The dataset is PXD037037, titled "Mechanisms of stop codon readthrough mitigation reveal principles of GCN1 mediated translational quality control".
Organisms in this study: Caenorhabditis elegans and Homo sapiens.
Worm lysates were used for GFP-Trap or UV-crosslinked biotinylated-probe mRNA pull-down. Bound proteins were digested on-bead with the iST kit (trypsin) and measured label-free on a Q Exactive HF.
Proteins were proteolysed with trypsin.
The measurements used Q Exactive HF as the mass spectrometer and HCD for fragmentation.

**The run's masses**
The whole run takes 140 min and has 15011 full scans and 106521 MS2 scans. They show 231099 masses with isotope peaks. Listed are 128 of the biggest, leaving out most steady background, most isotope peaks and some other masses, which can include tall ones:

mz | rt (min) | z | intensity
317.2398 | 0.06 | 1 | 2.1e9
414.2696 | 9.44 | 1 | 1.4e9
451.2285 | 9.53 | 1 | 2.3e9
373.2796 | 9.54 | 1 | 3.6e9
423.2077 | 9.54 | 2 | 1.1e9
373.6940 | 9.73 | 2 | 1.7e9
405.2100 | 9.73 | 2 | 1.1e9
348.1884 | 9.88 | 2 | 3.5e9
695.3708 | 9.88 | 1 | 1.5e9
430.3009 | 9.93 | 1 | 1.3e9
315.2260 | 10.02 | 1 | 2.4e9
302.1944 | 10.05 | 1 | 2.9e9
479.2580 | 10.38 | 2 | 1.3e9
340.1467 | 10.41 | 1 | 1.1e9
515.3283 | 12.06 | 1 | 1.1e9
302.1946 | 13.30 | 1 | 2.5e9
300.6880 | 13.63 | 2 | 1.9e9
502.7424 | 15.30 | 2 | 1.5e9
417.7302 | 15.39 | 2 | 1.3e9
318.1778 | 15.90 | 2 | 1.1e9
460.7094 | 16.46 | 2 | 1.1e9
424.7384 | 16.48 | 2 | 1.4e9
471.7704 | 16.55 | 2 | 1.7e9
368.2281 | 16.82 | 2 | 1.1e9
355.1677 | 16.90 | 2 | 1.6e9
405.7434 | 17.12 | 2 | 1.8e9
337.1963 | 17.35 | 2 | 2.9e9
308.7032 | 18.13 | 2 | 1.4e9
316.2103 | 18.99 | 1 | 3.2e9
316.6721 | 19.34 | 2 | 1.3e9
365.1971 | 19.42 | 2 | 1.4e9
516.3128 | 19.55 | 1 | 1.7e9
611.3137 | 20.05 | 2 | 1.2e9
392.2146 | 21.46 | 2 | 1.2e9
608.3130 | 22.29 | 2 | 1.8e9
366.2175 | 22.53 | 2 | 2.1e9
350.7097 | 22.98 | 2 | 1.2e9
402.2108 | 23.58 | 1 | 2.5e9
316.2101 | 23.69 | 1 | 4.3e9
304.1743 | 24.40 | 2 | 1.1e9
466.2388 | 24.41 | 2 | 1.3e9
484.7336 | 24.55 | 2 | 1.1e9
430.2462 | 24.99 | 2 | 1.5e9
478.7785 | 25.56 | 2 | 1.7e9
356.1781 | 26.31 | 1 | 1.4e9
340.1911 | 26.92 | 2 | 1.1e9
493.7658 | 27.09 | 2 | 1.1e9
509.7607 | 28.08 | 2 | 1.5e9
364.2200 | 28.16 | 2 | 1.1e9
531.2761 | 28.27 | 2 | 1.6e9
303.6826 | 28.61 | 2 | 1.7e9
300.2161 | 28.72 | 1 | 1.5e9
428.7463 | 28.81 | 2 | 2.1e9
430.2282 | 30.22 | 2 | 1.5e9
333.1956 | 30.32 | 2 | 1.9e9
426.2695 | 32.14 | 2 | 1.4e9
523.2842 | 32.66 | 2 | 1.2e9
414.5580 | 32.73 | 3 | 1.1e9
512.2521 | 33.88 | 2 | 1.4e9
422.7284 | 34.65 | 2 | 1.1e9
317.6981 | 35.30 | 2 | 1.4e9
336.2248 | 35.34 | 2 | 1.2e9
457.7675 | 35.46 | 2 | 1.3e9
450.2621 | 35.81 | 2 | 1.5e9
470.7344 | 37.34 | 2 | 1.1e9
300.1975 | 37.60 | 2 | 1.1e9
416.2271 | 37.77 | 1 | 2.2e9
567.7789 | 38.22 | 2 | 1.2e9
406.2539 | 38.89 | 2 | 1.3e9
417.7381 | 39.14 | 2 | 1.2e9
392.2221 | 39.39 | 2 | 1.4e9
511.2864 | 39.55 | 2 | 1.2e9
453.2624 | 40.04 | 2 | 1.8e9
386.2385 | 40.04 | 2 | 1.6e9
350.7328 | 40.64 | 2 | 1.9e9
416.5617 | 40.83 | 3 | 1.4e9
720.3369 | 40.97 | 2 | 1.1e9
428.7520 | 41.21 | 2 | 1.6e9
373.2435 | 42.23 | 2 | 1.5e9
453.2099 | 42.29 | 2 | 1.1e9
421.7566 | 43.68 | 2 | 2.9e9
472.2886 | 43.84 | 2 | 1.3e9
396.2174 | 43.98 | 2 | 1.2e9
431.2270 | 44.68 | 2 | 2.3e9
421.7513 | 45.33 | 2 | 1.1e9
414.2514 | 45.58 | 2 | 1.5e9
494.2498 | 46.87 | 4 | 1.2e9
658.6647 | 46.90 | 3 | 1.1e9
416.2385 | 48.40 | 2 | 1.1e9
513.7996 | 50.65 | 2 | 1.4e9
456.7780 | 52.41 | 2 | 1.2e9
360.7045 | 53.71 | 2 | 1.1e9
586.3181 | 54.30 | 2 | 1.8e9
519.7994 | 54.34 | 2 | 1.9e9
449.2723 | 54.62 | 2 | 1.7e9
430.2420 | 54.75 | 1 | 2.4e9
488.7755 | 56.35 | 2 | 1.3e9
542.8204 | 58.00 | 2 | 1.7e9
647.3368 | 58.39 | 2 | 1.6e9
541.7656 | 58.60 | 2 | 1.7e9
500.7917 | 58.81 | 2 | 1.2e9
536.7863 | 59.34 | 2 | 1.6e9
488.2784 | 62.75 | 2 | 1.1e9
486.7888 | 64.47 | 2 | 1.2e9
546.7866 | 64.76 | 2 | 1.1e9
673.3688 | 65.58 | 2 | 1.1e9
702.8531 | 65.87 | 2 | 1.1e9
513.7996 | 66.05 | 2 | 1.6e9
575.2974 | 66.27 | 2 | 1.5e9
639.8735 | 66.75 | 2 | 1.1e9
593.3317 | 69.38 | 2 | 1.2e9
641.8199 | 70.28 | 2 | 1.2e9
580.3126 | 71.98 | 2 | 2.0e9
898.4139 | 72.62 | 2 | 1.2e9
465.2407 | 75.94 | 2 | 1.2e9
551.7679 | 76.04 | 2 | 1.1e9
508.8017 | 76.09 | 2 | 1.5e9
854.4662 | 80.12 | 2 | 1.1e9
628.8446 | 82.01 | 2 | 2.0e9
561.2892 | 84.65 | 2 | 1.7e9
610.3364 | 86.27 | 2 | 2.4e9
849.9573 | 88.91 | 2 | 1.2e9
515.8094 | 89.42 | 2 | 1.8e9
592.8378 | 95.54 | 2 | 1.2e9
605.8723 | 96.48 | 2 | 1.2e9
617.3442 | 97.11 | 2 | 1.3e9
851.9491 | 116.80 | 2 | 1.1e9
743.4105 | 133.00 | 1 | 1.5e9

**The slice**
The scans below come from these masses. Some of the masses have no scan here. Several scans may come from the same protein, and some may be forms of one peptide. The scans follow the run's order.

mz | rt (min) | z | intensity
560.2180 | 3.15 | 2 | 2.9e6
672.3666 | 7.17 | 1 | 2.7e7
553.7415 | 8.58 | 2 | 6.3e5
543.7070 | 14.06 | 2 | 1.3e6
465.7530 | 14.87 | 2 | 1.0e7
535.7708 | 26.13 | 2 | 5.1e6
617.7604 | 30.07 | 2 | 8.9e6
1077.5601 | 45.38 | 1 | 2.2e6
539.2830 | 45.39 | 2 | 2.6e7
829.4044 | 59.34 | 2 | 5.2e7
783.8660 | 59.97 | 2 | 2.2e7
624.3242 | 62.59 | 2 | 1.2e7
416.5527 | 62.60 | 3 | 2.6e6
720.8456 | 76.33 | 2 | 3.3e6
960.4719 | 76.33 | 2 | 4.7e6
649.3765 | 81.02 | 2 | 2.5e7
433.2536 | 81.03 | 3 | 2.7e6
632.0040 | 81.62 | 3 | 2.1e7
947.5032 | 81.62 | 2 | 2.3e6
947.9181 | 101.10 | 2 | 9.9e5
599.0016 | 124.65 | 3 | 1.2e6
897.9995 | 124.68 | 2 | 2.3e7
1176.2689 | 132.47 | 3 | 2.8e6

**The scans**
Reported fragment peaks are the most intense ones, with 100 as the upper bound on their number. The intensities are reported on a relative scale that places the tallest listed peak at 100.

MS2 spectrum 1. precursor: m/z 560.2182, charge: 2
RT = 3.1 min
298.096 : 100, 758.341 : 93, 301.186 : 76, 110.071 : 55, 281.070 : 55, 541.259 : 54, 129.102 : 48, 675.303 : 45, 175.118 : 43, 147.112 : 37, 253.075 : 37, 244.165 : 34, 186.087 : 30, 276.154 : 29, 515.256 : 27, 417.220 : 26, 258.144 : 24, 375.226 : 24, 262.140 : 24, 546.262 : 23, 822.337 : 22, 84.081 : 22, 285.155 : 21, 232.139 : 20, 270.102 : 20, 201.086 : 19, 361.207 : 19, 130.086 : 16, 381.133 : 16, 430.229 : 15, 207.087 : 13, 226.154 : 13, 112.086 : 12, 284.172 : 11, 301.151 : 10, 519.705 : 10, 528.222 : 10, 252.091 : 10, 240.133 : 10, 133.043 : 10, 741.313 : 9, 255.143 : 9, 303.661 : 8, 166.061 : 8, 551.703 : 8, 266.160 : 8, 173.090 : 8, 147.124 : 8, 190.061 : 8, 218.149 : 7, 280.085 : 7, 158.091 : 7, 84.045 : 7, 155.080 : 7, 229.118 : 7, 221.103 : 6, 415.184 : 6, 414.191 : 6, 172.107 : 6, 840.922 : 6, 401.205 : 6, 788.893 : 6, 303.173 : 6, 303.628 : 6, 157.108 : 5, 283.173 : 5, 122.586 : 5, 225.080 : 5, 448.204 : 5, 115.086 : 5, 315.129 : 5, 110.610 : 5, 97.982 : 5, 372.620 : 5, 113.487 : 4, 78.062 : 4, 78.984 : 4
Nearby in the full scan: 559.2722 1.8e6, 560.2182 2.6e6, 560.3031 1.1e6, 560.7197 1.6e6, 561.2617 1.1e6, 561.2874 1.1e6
Assignment: C[Carbamidomethyl]HM[Oxidation]EENQR (confident, 99%)
Labelled peaks: 84.045 (imm(E-H2O)); 110.071 (imm(H)); 112.086 (imm(R-NH3)); 133.043 (a1); 157.108 (y1-H2O); 158.091 (y1-NH3); 175.118 (y1); 270.102 (a2); 280.085 (b2-H2O); 298.096 (b2); 303.173 (y2); 381.133 (b3-CH4SO); 417.220 (y3); 528.222 (prec-CH4SO²⁺); 546.262 (y4); 551.703 (prec-NH3²⁺); 675.303 (y5); 758.341 (y6-CH4SO); 822.337 (y6)

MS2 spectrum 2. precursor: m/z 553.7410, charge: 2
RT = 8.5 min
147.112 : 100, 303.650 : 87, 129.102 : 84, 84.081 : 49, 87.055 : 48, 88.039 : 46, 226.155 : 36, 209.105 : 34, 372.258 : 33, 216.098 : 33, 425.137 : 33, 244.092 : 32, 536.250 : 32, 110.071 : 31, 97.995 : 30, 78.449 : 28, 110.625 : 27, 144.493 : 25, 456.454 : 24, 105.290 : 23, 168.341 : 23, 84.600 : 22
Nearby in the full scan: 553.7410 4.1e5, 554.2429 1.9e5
Assignment: not identified

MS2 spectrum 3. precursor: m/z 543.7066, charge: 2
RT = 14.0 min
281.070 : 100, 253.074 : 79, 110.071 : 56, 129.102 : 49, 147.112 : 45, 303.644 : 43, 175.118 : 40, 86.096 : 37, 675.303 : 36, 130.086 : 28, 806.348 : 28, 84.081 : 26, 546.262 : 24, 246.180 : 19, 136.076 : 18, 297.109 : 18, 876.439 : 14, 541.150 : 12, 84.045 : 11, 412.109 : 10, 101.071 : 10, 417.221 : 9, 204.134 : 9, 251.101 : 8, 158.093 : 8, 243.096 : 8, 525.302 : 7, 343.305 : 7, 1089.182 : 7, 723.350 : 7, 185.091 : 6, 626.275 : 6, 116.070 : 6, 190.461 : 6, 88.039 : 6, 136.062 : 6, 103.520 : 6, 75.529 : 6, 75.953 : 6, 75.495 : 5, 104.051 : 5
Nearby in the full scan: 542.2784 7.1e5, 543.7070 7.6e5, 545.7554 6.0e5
Compared with scan 1, the neutral mass is about 33.02 Da lighter. Recurring here: that scan's y1, y3, y4 and y5.
Assignment: C[Pyro-carbamidomethyl]HMEENQR (leaning, 75%); or anything else (doubtful, 25%)
Labelled peaks: 84.045 (imm(E-H2O)); 101.071 (imm(Q)); 104.051 (imm(M)); 110.071 (imm(H)); 158.093 (y1-NH3); 175.118 (y1); 253.074 (a2); 281.070 (b2); 412.109 (b3); 417.221 (y3); 541.150 (b4); 546.262 (y4); 675.303 (y5); 806.348 (y6)

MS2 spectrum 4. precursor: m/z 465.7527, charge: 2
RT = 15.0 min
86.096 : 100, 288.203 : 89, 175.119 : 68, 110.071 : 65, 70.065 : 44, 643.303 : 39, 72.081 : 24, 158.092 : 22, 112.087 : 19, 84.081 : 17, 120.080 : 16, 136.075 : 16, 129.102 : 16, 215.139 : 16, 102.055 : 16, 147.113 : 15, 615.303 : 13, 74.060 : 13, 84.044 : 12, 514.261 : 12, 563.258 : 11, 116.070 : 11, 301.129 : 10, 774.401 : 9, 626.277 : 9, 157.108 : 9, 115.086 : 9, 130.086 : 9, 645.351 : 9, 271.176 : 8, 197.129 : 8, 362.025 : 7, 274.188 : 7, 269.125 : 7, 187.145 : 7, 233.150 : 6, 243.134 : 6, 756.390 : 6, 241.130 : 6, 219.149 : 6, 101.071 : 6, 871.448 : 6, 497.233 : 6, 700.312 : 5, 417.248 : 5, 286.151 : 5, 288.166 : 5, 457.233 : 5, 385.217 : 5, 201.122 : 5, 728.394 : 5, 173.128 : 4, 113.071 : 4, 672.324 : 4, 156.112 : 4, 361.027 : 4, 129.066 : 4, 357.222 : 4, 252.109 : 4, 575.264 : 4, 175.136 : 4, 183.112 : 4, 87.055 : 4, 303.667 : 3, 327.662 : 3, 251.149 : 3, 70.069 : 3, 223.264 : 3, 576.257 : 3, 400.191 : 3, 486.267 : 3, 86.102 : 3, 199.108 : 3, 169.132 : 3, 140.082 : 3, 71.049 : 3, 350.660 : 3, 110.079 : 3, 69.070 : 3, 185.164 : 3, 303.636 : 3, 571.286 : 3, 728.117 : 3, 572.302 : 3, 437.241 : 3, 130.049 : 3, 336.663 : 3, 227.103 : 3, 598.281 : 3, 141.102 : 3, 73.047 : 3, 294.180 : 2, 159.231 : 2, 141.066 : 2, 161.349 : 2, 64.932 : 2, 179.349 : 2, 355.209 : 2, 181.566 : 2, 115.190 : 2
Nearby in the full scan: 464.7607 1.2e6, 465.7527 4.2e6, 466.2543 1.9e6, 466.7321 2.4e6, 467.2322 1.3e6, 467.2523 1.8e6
Assignment: REVEELR (confident, 99%)
Labelled peaks: 72.081 (imm(V)); 84.044 (imm(E-H2O)); 86.096 (imm(L/I)); 102.055 (imm(E)); 112.087 (imm(R-NH3)); 157.108 (y1-H2O); 158.092 (y1-NH3); 175.119 (y1); 215.139 (internal EL-CO); 243.134 (internal EL); 269.125 (b2-NH3); 271.176 (y2-NH3); 286.151 (b2); 288.203 (y2); 357.222 (a3); 385.217 (b3); 417.248 (y3); 457.233 (prec-NH3²⁺); 486.267 (a4); 497.233 (b4-NH3); 514.261 (b4); 626.277 (b5-NH3); 643.303 (b5); 645.351 (y5); 728.394 (a6); 756.390 (b6); 774.401 (y6)

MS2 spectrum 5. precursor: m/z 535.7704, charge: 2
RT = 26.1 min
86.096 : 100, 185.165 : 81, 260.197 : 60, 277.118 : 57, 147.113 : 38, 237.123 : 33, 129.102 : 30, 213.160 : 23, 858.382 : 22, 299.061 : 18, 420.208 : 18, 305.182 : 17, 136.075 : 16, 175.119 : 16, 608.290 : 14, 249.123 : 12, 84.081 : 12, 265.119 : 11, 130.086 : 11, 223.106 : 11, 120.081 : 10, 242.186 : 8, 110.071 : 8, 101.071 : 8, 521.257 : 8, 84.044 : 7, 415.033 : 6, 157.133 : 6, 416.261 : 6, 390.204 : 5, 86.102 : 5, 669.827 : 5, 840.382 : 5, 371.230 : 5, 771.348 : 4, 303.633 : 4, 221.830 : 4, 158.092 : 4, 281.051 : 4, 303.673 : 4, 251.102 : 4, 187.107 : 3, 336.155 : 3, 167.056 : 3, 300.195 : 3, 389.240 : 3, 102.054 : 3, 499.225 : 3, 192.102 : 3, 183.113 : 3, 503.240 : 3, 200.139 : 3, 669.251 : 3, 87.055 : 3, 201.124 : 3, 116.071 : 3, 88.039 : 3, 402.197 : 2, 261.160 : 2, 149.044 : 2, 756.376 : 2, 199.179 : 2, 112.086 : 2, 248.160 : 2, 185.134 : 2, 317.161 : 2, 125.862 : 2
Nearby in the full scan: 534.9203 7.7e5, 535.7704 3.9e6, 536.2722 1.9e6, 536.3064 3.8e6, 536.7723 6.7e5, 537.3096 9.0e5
Assignment: LVSYSTN[Deamidated]GTK (confident, 99%)
Labelled peaks: 84.081 (imm(K-NH3)); 86.096 (imm(L/I)); 129.102 (y1-H2O); 130.086 (y1-NH3); 136.075 (imm(Y)); 147.113 (y1); 185.165 (a2); 187.107 (internal VS); 213.160 (b2); 223.106 (internal SY-CO); 248.160 (y2); 251.102 (internal SY); 300.195 (b3); 305.182 (y3); 402.197 (y4-H2O); 420.208 (y4); 503.240 (y5-H2O); 521.257 (y5); 608.290 (y6); 771.348 (y7); 858.382 (y8)

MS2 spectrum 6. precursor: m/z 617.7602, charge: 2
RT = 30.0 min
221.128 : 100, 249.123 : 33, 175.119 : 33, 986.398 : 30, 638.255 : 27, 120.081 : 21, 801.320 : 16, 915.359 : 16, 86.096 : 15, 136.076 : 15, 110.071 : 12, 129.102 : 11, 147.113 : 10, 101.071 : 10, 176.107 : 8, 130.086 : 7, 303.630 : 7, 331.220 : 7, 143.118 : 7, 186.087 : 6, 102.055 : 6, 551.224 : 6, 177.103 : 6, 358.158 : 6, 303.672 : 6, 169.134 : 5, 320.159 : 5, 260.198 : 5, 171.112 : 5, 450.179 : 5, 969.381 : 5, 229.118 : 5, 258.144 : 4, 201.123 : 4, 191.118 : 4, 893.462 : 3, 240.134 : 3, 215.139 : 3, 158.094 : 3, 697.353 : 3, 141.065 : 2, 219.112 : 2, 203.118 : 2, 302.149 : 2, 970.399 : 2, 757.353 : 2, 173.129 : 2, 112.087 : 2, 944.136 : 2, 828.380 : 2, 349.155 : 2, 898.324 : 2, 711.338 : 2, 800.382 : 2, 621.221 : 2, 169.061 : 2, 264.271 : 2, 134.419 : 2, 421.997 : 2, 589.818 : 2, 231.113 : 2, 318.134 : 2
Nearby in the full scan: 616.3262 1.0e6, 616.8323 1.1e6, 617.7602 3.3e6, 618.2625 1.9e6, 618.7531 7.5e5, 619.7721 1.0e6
Assignment: TFANYSTC[Carbamidomethyl]DR (confident, 99%)
Labelled peaks: 112.087 (imm(R-NH3)); 120.081 (imm(F)); 136.076 (imm(Y)); 158.094 (y1-NH3); 175.119 (y1); 186.087 (internal AN); 191.118 (internal FA-CO); 219.112 (internal FA); 221.128 (a2); 231.113 (b2-H2O); 249.123 (b2); 302.149 (b3-H2O); 320.159 (b3); 450.179 (y3); 551.224 (y4); 638.255 (y5); 801.320 (y6); 915.359 (y7); 969.381 (y8-NH3); 986.398 (y8)

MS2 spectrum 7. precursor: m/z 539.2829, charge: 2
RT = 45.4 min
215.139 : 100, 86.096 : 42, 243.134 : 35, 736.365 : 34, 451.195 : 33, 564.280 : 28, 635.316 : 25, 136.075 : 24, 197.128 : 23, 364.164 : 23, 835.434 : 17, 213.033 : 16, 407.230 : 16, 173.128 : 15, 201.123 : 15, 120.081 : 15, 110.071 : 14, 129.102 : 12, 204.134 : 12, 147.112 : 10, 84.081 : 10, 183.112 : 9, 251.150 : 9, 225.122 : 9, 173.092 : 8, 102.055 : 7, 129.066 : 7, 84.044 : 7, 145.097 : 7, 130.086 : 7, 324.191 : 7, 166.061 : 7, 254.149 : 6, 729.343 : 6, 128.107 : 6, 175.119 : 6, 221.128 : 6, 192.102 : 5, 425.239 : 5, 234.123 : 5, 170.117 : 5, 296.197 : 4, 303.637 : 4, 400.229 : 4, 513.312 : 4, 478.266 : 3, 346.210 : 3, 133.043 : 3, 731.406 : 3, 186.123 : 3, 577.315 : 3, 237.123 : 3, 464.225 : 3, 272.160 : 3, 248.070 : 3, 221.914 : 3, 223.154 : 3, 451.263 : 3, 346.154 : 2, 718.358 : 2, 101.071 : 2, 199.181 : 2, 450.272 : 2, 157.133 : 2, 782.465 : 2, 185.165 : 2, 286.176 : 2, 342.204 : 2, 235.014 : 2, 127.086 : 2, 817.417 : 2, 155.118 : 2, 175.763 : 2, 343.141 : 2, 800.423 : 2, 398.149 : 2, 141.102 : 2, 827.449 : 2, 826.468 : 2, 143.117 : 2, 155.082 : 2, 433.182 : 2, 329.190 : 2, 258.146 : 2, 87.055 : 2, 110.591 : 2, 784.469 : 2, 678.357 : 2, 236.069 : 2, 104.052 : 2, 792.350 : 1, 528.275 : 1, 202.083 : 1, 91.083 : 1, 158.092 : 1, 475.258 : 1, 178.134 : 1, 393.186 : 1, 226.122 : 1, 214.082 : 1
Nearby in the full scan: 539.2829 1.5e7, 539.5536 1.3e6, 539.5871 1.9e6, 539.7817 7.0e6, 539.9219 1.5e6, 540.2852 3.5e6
Assignment: EIVTALSC[Carbamidomethyl]GK (confident, 99%)
Labelled peaks: 84.044 (imm(E-H2O)); 84.081 (imm(K-NH3)); 86.096 (imm(L/I)); 102.055 (a1); 129.102 (y1-H2O); 130.086 (y1-NH3); 133.043 (imm(C(cam))); 145.097 (internal TA-CO); 147.112 (y1); 155.082 (internal TA-H2O); 173.092 (internal TA); 173.128 (internal VT-CO); 183.112 (internal VT-H2O); 186.123 (y2-H2O); 201.123 (internal VT); 204.134 (y2); 215.139 (a2); 225.122 (b2-H2O); 243.134 (b2); 248.070 (internal SC[Carbamidomethyl]); 254.149 (internal VTA-H2O); 272.160 (internal VTA); 286.176 (internal TAL); 324.191 (b3-H2O); 342.204 (b3); 346.154 (y3-H2O); 364.164 (y3); 425.239 (b4-H2O); 433.182 (y4-H2O); 451.195 (y4); 564.280 (y5); 635.316 (y6); 718.358 (y7-H2O); 736.365 (y7); 817.417 (y8-H2O); 835.434 (y8)

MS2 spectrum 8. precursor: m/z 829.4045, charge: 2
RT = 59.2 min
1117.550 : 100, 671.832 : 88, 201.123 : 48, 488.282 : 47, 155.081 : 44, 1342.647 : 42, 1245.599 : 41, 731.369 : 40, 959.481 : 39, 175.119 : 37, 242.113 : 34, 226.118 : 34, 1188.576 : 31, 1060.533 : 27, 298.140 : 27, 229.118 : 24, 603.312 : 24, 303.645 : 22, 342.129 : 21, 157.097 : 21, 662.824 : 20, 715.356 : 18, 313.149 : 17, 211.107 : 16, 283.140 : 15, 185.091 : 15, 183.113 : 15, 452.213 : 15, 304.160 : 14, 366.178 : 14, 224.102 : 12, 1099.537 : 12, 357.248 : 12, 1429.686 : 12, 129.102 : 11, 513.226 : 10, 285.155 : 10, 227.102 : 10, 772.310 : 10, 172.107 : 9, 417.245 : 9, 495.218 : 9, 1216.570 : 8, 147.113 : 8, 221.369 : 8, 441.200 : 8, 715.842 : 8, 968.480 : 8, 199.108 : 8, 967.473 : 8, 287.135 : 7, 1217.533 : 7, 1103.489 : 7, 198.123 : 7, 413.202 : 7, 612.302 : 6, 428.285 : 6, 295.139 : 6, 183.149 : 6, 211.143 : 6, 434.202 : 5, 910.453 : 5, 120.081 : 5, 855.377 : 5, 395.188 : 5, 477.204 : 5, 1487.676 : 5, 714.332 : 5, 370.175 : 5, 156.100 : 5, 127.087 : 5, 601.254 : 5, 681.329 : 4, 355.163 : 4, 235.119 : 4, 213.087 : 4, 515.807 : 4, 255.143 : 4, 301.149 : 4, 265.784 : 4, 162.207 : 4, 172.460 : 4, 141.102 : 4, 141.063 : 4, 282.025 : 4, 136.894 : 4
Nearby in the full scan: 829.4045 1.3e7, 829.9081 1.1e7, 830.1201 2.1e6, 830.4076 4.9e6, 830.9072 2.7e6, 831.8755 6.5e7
Assignment: EVSPGAGTEVQDALER (confident, 99%)
Labelled peaks: 127.087 (internal PG-CO); 155.081 (internal PG); 157.097 (internal SP-CO); 175.119 (y1); 185.091 (internal SP); 201.123 (a2); 211.107 (b2-H2O); 224.102 (internal SPG-H2O); 226.118 (internal PGA); 229.118 (b2); 242.113 (internal SPG); 283.140 (internal PGAG); 287.135 (y2-NH3); 298.140 (b3-H2O); 304.160 (y2); 313.149 (internal SPGA); 395.188 (b4-H2O); 413.202 (b4); 417.245 (y3); 452.213 (b5-H2O); 488.282 (y4); 513.226 (internal PGAGTE); 603.312 (y5); 662.824 (y13-H2O²⁺); 671.832 (y13²⁺); 681.329 (b8-H2O); 714.332 (y6-NH3); 715.356 (y14²⁺); 731.369 (y6); 959.481 (y8); 1060.533 (y9); 1099.537 (y10-H2O); 1117.550 (y10); 1188.576 (y11); 1245.599 (y12); 1342.647 (y13); 1429.686 (y14)

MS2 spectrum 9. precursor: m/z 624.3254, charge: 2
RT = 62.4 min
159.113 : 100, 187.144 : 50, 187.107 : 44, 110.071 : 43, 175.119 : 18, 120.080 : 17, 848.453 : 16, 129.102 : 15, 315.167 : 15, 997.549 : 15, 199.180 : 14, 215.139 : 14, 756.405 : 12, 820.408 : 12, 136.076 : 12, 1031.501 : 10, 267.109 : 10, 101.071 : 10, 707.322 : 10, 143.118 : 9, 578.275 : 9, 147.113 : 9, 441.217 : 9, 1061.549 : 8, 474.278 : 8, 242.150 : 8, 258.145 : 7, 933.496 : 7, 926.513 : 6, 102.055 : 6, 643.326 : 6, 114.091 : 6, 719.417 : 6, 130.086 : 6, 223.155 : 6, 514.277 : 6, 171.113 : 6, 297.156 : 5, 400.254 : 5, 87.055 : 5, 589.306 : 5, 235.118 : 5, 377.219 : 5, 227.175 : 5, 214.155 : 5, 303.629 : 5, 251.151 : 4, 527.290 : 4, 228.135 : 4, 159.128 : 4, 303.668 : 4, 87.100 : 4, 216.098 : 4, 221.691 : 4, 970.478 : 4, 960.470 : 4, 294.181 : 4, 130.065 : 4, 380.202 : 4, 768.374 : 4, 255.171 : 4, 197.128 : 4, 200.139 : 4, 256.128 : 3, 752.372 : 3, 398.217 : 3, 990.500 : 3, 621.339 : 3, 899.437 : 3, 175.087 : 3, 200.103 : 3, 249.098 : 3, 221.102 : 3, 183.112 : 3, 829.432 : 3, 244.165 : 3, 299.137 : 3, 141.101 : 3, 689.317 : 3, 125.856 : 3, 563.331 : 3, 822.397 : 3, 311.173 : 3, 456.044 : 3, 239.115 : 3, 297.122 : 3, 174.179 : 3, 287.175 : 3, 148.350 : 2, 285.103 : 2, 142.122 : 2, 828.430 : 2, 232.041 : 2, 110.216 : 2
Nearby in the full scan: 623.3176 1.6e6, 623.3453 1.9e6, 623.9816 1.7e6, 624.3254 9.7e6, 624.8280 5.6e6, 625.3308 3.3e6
Assignment: SVAGILEHM[Oxidation]FK (confident, 99%)
Labelled peaks: 102.055 (imm(E)); 110.071 (imm(H)); 120.080 (imm(F)); 129.102 (y1-H2O); 130.086 (y1-NH3); 143.118 (internal VA-CO); 147.113 (y1); 159.113 (a2); 171.113 (internal VA); 187.107 (b2); 199.180 (internal IL-CO); 227.175 (internal IL); 228.135 (internal VAG); 239.115 (internal EH-CO); 242.150 (internal AGI); 249.098 (internal EH-H2O); 258.145 (b3); 267.109 (internal EH); 285.103 (internal HM[Oxidation]); 294.181 (y2); 297.156 (b4-H2O); 315.167 (b4); 377.219 (y3-CH4SO); 441.217 (y3); 514.277 (y4-CH4SO); 578.275 (y4); 689.317 (y5-H2O); 707.322 (y5); 756.405 (y6-CH4SO); 820.408 (y6); 926.513 (y8-CH4SO); 933.496 (y7); 990.500 (y8); 997.549 (y9-CH4SO); 1061.549 (y9)

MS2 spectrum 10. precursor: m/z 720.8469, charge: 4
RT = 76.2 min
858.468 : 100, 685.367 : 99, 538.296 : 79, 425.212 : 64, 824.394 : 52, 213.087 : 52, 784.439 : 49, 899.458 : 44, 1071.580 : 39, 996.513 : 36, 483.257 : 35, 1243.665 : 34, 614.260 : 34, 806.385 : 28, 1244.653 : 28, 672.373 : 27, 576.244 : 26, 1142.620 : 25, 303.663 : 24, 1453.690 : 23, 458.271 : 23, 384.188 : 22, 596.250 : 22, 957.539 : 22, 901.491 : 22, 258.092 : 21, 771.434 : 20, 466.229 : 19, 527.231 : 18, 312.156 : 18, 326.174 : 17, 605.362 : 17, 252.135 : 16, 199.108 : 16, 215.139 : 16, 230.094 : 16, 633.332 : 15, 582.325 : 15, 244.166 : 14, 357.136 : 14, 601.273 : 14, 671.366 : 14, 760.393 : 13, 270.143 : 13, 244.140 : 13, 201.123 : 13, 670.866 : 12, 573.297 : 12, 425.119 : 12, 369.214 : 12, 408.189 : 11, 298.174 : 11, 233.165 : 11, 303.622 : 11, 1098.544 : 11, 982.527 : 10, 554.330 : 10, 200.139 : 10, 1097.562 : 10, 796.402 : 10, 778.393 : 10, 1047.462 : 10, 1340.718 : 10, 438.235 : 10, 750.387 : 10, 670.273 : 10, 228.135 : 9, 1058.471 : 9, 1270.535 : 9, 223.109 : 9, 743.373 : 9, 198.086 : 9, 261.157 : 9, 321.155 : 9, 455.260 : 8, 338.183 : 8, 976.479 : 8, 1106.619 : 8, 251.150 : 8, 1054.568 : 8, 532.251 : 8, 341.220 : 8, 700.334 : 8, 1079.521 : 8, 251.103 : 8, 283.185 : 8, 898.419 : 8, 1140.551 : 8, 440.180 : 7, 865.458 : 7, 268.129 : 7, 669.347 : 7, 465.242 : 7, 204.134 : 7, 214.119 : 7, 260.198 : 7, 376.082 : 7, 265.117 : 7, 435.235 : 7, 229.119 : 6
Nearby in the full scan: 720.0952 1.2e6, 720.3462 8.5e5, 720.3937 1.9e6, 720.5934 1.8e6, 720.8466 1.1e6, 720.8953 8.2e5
Assignment: EM[Oxidation]LHSPLPC[Carbamidomethyl]TGGKPSGDTPDVFISYR picked at isotope +3 (fairly confident, 90%)
Labelled peaks: 213.087 (b2-CH4SO); 298.174 (internal SPL); 312.156 (internal PDV); 321.155 (y2-NH3); 338.183 (y2); 408.189 (y3-NH3); 425.212 (y3); 435.235 (internal LHSP); 527.231 (b4); 538.296 (y4); 596.250 (b5-H2O); 601.273 (internal PC[Carbamidomethyl]TGGK); 614.260 (b5); 685.367 (y5); 760.393 (b7-CH4SO); 784.439 (y6); 796.402 (a7); 806.385 (b7-H2O); 824.394 (b7); 899.458 (y7); 996.513 (y8); 1047.462 (b20²⁺); 1097.562 (y9); 1453.690 (y13)

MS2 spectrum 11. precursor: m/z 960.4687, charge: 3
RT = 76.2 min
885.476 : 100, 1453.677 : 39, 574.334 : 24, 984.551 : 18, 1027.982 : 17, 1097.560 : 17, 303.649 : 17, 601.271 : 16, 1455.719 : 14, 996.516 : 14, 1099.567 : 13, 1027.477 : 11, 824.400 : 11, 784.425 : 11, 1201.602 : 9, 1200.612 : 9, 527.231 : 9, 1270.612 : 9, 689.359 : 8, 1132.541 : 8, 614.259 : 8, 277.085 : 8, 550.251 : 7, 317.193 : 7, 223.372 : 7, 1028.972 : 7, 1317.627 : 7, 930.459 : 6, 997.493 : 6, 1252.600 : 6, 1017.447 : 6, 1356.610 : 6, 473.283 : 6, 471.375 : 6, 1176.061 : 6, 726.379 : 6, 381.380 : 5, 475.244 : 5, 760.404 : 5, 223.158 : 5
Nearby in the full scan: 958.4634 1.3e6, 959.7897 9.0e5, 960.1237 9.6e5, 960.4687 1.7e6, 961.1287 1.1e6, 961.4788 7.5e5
Assignment: EM[Oxidation]LHSPLPC[Carbamidomethyl]TGGKPSGDTPDVFISYR picked at isotope +2 (fairly confident, 90%)
Labelled peaks: 277.085 (b2); 527.231 (b4); 601.271 (internal PC[Carbamidomethyl]TGGK); 614.259 (b5); 784.425 (y6); 824.400 (b7); 996.516 (y8); 1027.477 (y19²⁺); 1027.982 (y19²⁺ 13C); 1097.560 (y9); 1132.541 (y21²⁺); 1176.061 (y22²⁺); 1252.600 (y11-NH3); 1270.612 (b24²⁺); 1453.677 (y13)

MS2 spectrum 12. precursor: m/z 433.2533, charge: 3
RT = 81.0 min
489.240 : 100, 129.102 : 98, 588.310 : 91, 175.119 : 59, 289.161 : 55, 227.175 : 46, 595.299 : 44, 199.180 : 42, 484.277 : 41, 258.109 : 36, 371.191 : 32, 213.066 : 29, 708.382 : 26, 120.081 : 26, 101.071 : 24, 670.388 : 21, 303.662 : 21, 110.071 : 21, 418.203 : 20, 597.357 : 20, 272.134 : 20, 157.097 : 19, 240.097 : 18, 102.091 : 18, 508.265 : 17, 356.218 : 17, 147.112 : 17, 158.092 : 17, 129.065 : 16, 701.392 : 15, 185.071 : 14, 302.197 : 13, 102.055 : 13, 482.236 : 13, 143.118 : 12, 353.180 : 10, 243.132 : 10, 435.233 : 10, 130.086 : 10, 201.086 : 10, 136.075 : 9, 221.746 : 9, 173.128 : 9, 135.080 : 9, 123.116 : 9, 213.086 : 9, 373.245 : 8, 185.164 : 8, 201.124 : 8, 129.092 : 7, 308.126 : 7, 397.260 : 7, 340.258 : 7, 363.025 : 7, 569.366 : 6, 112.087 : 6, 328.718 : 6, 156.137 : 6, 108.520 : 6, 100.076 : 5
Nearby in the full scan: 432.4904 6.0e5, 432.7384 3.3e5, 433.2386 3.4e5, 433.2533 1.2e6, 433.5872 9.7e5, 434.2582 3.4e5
Assignment: LLEQILVAENR (confident, 99%)
Labelled peaks: 101.071 (imm(Q)); 102.055 (imm(E)); 112.087 (imm(R-NH3)); 158.092 (y1-NH3); 175.119 (y1); 199.180 (a2); 201.086 (internal AE); 227.175 (b2); 240.097 (internal EQ-H2O); 243.132 (internal LE); 258.109 (internal EQ); 272.134 (y2-NH3); 289.161 (y2); 353.180 (internal LEQ-H2O); 356.218 (b3); 371.191 (internal LEQ); 418.203 (y3); 484.277 (b4); 489.240 (y4); 569.366 (a5); 588.310 (y5); 597.357 (b5); 701.392 (y6)

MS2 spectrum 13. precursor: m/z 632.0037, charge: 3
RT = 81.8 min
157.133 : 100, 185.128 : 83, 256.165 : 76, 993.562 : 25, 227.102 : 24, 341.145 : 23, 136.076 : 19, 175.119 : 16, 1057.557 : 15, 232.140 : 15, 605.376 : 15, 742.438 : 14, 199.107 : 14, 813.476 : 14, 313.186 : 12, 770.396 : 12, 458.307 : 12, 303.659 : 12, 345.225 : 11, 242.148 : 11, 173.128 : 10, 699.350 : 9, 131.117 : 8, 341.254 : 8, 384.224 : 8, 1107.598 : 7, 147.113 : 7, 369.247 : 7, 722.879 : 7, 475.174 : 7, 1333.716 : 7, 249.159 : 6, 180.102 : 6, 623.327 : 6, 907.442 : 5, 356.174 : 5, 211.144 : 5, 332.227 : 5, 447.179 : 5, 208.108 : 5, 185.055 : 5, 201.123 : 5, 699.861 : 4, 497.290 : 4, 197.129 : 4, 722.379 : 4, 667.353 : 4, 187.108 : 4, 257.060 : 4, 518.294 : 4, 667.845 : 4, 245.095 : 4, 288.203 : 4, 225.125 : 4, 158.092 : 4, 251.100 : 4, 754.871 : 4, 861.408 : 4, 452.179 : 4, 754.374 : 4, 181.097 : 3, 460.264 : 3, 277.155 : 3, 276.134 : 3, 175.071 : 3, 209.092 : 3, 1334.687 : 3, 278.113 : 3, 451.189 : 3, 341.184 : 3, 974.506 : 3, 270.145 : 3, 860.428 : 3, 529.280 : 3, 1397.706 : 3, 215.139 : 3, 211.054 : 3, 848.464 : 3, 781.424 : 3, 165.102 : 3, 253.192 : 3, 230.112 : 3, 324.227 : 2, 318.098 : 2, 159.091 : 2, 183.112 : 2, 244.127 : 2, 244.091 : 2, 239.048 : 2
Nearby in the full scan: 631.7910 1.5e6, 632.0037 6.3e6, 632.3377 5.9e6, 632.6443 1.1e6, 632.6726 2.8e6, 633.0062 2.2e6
Assignment: AIALQPENPM[Oxidation]AHFLLGR (confident, 99%)
Labelled peaks: 157.133 (a2); 158.092 (y1-NH3); 175.119 (y1); 185.128 (b2); 199.107 (internal PE-CO); 209.092 (internal PE-H2O); 227.102 (internal PE); 232.140 (y2); 242.148 (internal LQ); 244.091 (internal EN); 245.095 (internal PM[Oxidation]); 256.165 (b3); 313.186 (internal ALQ); 341.145 (internal PEN); 341.254 (a4); 345.225 (y3); 356.174 (internal AHF); 369.247 (b4); 458.307 (y4); 529.280 (y9²⁺); 605.376 (y5); 667.353 (y12-CH4SO²⁺); 699.350 (y12²⁺); 742.438 (y6); 754.374 (y13-H2O²⁺); 754.871 (y13-NH3²⁺); 813.476 (y7); 993.562 (y9-CH4SO); 1057.557 (y9); 1107.598 (y10-CH4SO); 1397.706 (y12)

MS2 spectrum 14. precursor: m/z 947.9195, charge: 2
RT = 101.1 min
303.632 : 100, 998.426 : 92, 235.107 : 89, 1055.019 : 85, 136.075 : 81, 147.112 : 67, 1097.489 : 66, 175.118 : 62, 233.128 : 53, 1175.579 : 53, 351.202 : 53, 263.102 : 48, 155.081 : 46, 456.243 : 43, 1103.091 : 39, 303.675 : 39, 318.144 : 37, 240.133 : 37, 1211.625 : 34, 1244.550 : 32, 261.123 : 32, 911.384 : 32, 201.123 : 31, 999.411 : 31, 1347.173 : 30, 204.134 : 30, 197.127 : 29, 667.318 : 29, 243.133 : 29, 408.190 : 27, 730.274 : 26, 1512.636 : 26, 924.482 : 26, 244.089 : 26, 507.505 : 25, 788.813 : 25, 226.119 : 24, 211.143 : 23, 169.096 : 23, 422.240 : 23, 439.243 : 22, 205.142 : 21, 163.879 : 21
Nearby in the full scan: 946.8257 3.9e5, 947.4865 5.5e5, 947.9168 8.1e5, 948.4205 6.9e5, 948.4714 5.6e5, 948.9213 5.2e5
Assignment: DFAGPYFVSEDNMAFGK (confident, 99%)
Labelled peaks: 136.075 (imm(Y)); 147.112 (y1); 204.134 (y2); 226.119 (internal AGP); 235.107 (a2); 263.102 (b2); 318.144 (internal GPY); 351.202 (y3); 408.190 (internal PYF); 422.240 (y4); 667.318 (y6); 911.384 (y8); 998.426 (y9); 1097.489 (y10); 1244.550 (y11)

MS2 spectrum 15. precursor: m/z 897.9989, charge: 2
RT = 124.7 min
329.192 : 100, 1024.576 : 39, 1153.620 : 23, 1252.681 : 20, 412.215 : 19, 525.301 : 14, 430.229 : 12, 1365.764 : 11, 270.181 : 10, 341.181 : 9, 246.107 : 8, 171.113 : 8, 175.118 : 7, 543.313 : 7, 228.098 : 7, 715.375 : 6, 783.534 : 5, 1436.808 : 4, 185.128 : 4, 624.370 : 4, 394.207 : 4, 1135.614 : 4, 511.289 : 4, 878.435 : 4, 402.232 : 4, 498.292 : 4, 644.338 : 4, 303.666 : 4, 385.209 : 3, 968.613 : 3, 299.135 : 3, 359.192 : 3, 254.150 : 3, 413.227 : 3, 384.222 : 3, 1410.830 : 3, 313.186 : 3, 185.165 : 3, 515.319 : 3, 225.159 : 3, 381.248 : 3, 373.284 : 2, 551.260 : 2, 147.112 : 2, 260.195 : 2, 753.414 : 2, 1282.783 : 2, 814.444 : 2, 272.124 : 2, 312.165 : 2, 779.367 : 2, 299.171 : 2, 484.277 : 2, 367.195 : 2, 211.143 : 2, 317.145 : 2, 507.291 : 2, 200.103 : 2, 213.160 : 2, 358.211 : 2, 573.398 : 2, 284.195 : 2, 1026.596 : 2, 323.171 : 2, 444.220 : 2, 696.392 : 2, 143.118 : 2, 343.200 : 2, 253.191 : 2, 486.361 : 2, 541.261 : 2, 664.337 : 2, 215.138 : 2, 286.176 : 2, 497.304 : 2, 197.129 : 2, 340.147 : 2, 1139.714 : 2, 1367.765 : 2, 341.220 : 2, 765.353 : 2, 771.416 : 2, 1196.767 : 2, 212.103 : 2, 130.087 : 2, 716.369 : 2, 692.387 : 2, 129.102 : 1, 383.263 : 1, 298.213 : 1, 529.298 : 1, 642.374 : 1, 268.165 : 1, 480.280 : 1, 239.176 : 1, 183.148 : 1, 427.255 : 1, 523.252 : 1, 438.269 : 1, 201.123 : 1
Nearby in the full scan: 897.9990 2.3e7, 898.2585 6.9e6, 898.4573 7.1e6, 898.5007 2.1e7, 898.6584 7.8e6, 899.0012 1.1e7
Assignment: SGTLALVEPLVASLDPGR (confident, 99%)
Labelled peaks: 175.118 (y1); 183.148 (internal PL-CO); 185.128 (internal LA); 185.165 (internal LV-CO); 197.129 (internal TL-H2O); 201.123 (internal SL); 211.143 (internal PL); 213.160 (internal LV); 215.138 (internal TL); 228.098 (b3-H2O); 246.107 (b3); 268.165 (internal TLA-H2O); 284.195 (internal ALV); 286.176 (internal TLA); 298.213 (internal LAL); 312.165 (y3-NH3); 329.192 (y3); 341.181 (b4-H2O); 343.200 (internal GTLA); 359.192 (b4); 381.248 (internal PLVA); 402.232 (a5); 412.215 (b5-H2O); 430.229 (b5); 444.220 (y4); 515.319 (a6); 525.301 (b6-H2O); 543.313 (b6); 624.370 (b7-H2O); 642.374 (b7); 644.338 (y6); 715.375 (y7); 753.414 (b8-H2O); 771.416 (b8); 814.444 (y8); 1024.576 (y10); 1135.614 (y11-H2O); 1153.620 (y11); 1252.681 (y12); 1365.764 (y13); 1436.808 (y14)
Likely interfering peptide: VAVLGASGGIGQPLSLLLK/2 at m/z 897.05, with 147.112 (y1); 171.113 (b2); 260.195 (y2); 270.181 (b3); 383.263 (b4); 486.361 (y4); 573.398 (y5); 783.534 (y7); 968.613 (y9); 1410.830 (y15)

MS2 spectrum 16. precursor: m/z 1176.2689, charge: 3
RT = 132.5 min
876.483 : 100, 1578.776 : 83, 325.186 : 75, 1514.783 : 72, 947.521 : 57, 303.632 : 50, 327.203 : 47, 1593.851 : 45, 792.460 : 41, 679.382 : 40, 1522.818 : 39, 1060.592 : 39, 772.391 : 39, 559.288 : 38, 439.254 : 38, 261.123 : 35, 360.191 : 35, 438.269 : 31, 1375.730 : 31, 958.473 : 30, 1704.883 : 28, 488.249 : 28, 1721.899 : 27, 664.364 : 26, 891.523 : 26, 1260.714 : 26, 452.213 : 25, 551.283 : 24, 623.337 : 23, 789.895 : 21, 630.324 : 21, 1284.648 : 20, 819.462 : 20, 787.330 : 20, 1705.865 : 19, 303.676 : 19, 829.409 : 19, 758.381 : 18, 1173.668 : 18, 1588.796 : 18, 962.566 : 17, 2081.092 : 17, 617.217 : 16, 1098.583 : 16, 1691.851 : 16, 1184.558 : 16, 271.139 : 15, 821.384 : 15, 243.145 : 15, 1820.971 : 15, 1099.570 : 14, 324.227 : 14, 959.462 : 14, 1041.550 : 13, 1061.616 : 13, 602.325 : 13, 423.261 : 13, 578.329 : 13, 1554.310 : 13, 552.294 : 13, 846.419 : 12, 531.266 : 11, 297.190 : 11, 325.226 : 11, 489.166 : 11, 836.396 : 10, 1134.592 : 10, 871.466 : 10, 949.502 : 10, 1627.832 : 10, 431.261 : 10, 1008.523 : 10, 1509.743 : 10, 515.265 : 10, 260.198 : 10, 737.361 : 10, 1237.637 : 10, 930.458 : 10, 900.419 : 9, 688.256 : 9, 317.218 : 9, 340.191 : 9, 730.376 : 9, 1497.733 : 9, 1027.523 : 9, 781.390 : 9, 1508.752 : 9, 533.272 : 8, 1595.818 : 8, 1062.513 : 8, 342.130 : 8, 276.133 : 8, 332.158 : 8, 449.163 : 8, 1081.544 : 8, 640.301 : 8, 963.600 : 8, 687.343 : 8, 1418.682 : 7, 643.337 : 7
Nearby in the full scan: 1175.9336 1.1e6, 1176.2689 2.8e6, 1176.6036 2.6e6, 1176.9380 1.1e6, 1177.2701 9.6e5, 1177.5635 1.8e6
Assignment: NIVPIIDGFEWPEPQVLPEDM[Oxidation]QAVLTFNGIK picked at isotope +1 (confident, 98%)
Labelled peaks: 260.198 (y2); 317.218 (y3); 324.227 (internal PII); 325.186 (internal PQV); 327.203 (b3); 340.191 (y6²⁺); 342.130 (internal PED); 431.261 (y4); 438.269 (internal PQVL); 439.254 (internal PIID); 449.163 (internal DGFE); 452.213 (internal PEPQ); 489.166 (internal PEDM[Oxidation]); 551.283 (internal PEPQV); 578.329 (y5); 664.364 (internal PEPQVL); 679.382 (y6); 688.256 (internal PEDM[Oxidation]QA); 781.390 (y14-NH3²⁺); 789.895 (y14²⁺); 792.460 (y7); 891.523 (y8); 962.566 (y9); 1008.523 (y18²⁺); 1081.544 (b10-NH3); 1098.583 (b10); 1173.668 (y11-CH4SO); 1284.648 (b11); 1514.783 (y14-CH4SO); 1578.776 (y14); 1691.851 (y15); 2081.092 (y19-CH4SO)

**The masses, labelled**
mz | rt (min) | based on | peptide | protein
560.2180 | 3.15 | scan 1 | C[Carbamidomethyl]HM[Oxidation]EENQR | RMDN3
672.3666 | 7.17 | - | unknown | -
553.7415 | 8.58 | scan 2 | unknown | -
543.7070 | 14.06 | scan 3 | C[Pyro-carbamidomethyl]HMEENQR (uncertain) | RMDN3, if the peptide is right
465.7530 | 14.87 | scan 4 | REVEELR | RMDN3 (or a close relative)
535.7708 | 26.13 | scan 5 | LVSYSTN[Deamidated]GTK | SARM1
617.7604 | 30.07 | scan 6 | TFANYSTC[Carbamidomethyl]DR | SARM1
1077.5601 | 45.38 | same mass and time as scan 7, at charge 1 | EIVTALSC[Carbamidomethyl]GK | SARM1
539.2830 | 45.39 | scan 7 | EIVTALSC[Carbamidomethyl]GK | SARM1
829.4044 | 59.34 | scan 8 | EVSPGAGTEVQDALER | SARM1
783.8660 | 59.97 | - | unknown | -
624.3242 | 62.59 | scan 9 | SVAGILEHM[Oxidation]FK | SARM1
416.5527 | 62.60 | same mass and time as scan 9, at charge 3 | SVAGILEHM[Oxidation]FK | SARM1
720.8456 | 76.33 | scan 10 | EM[Oxidation]LHSPLPC[Carbamidomethyl]TGGKPSGDTPDVFISYR picked at isotope +3 | SARM1
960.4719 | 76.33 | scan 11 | EM[Oxidation]LHSPLPC[Carbamidomethyl]TGGKPSGDTPDVFISYR picked at isotope +2 | SARM1
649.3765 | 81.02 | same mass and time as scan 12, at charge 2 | LLEQILVAENR | SARM1
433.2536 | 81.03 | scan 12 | LLEQILVAENR | SARM1
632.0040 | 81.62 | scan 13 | AIALQPENPM[Oxidation]AHFLLGR | RMDN3
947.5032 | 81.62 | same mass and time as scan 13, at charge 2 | AIALQPENPM[Oxidation]AHFLLGR | RMDN3
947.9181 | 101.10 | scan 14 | DFAGPYFVSEDNMAFGK | TMEM222
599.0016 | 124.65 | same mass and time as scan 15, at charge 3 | SGTLALVEPLVASLDPGR | SARM1
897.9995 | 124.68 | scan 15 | SGTLALVEPLVASLDPGR | SARM1
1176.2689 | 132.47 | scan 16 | NIVPIIDGFEWPEPQVLPEDM[Oxidation]QAVLTFNGIK picked at isotope +1 | SARM1

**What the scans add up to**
- Scans 1, 4 and 13: 3 peptides of Regulator of microtubule dynamics protein 3 (RMDN3, Q96TC7, Homo sapiens). These scans cover residues 106-112, 128-135 and 355-371 of its 470 residues. 1 of the peptides could also come from a close relative. Scan 3 may belong here too.
- Scans 5, 6, 7, 8, 9, 10, 11, 12, 15 and 16: 9 peptides of NAD(+) hydrolase SARM1 (SARM1, Q6SZW1, Homo sapiens). These scans cover residues 52-67, 147-157, 183-193, 290-307, 377-386, 475-484, 544-569 and 642-682 of its 724 residues.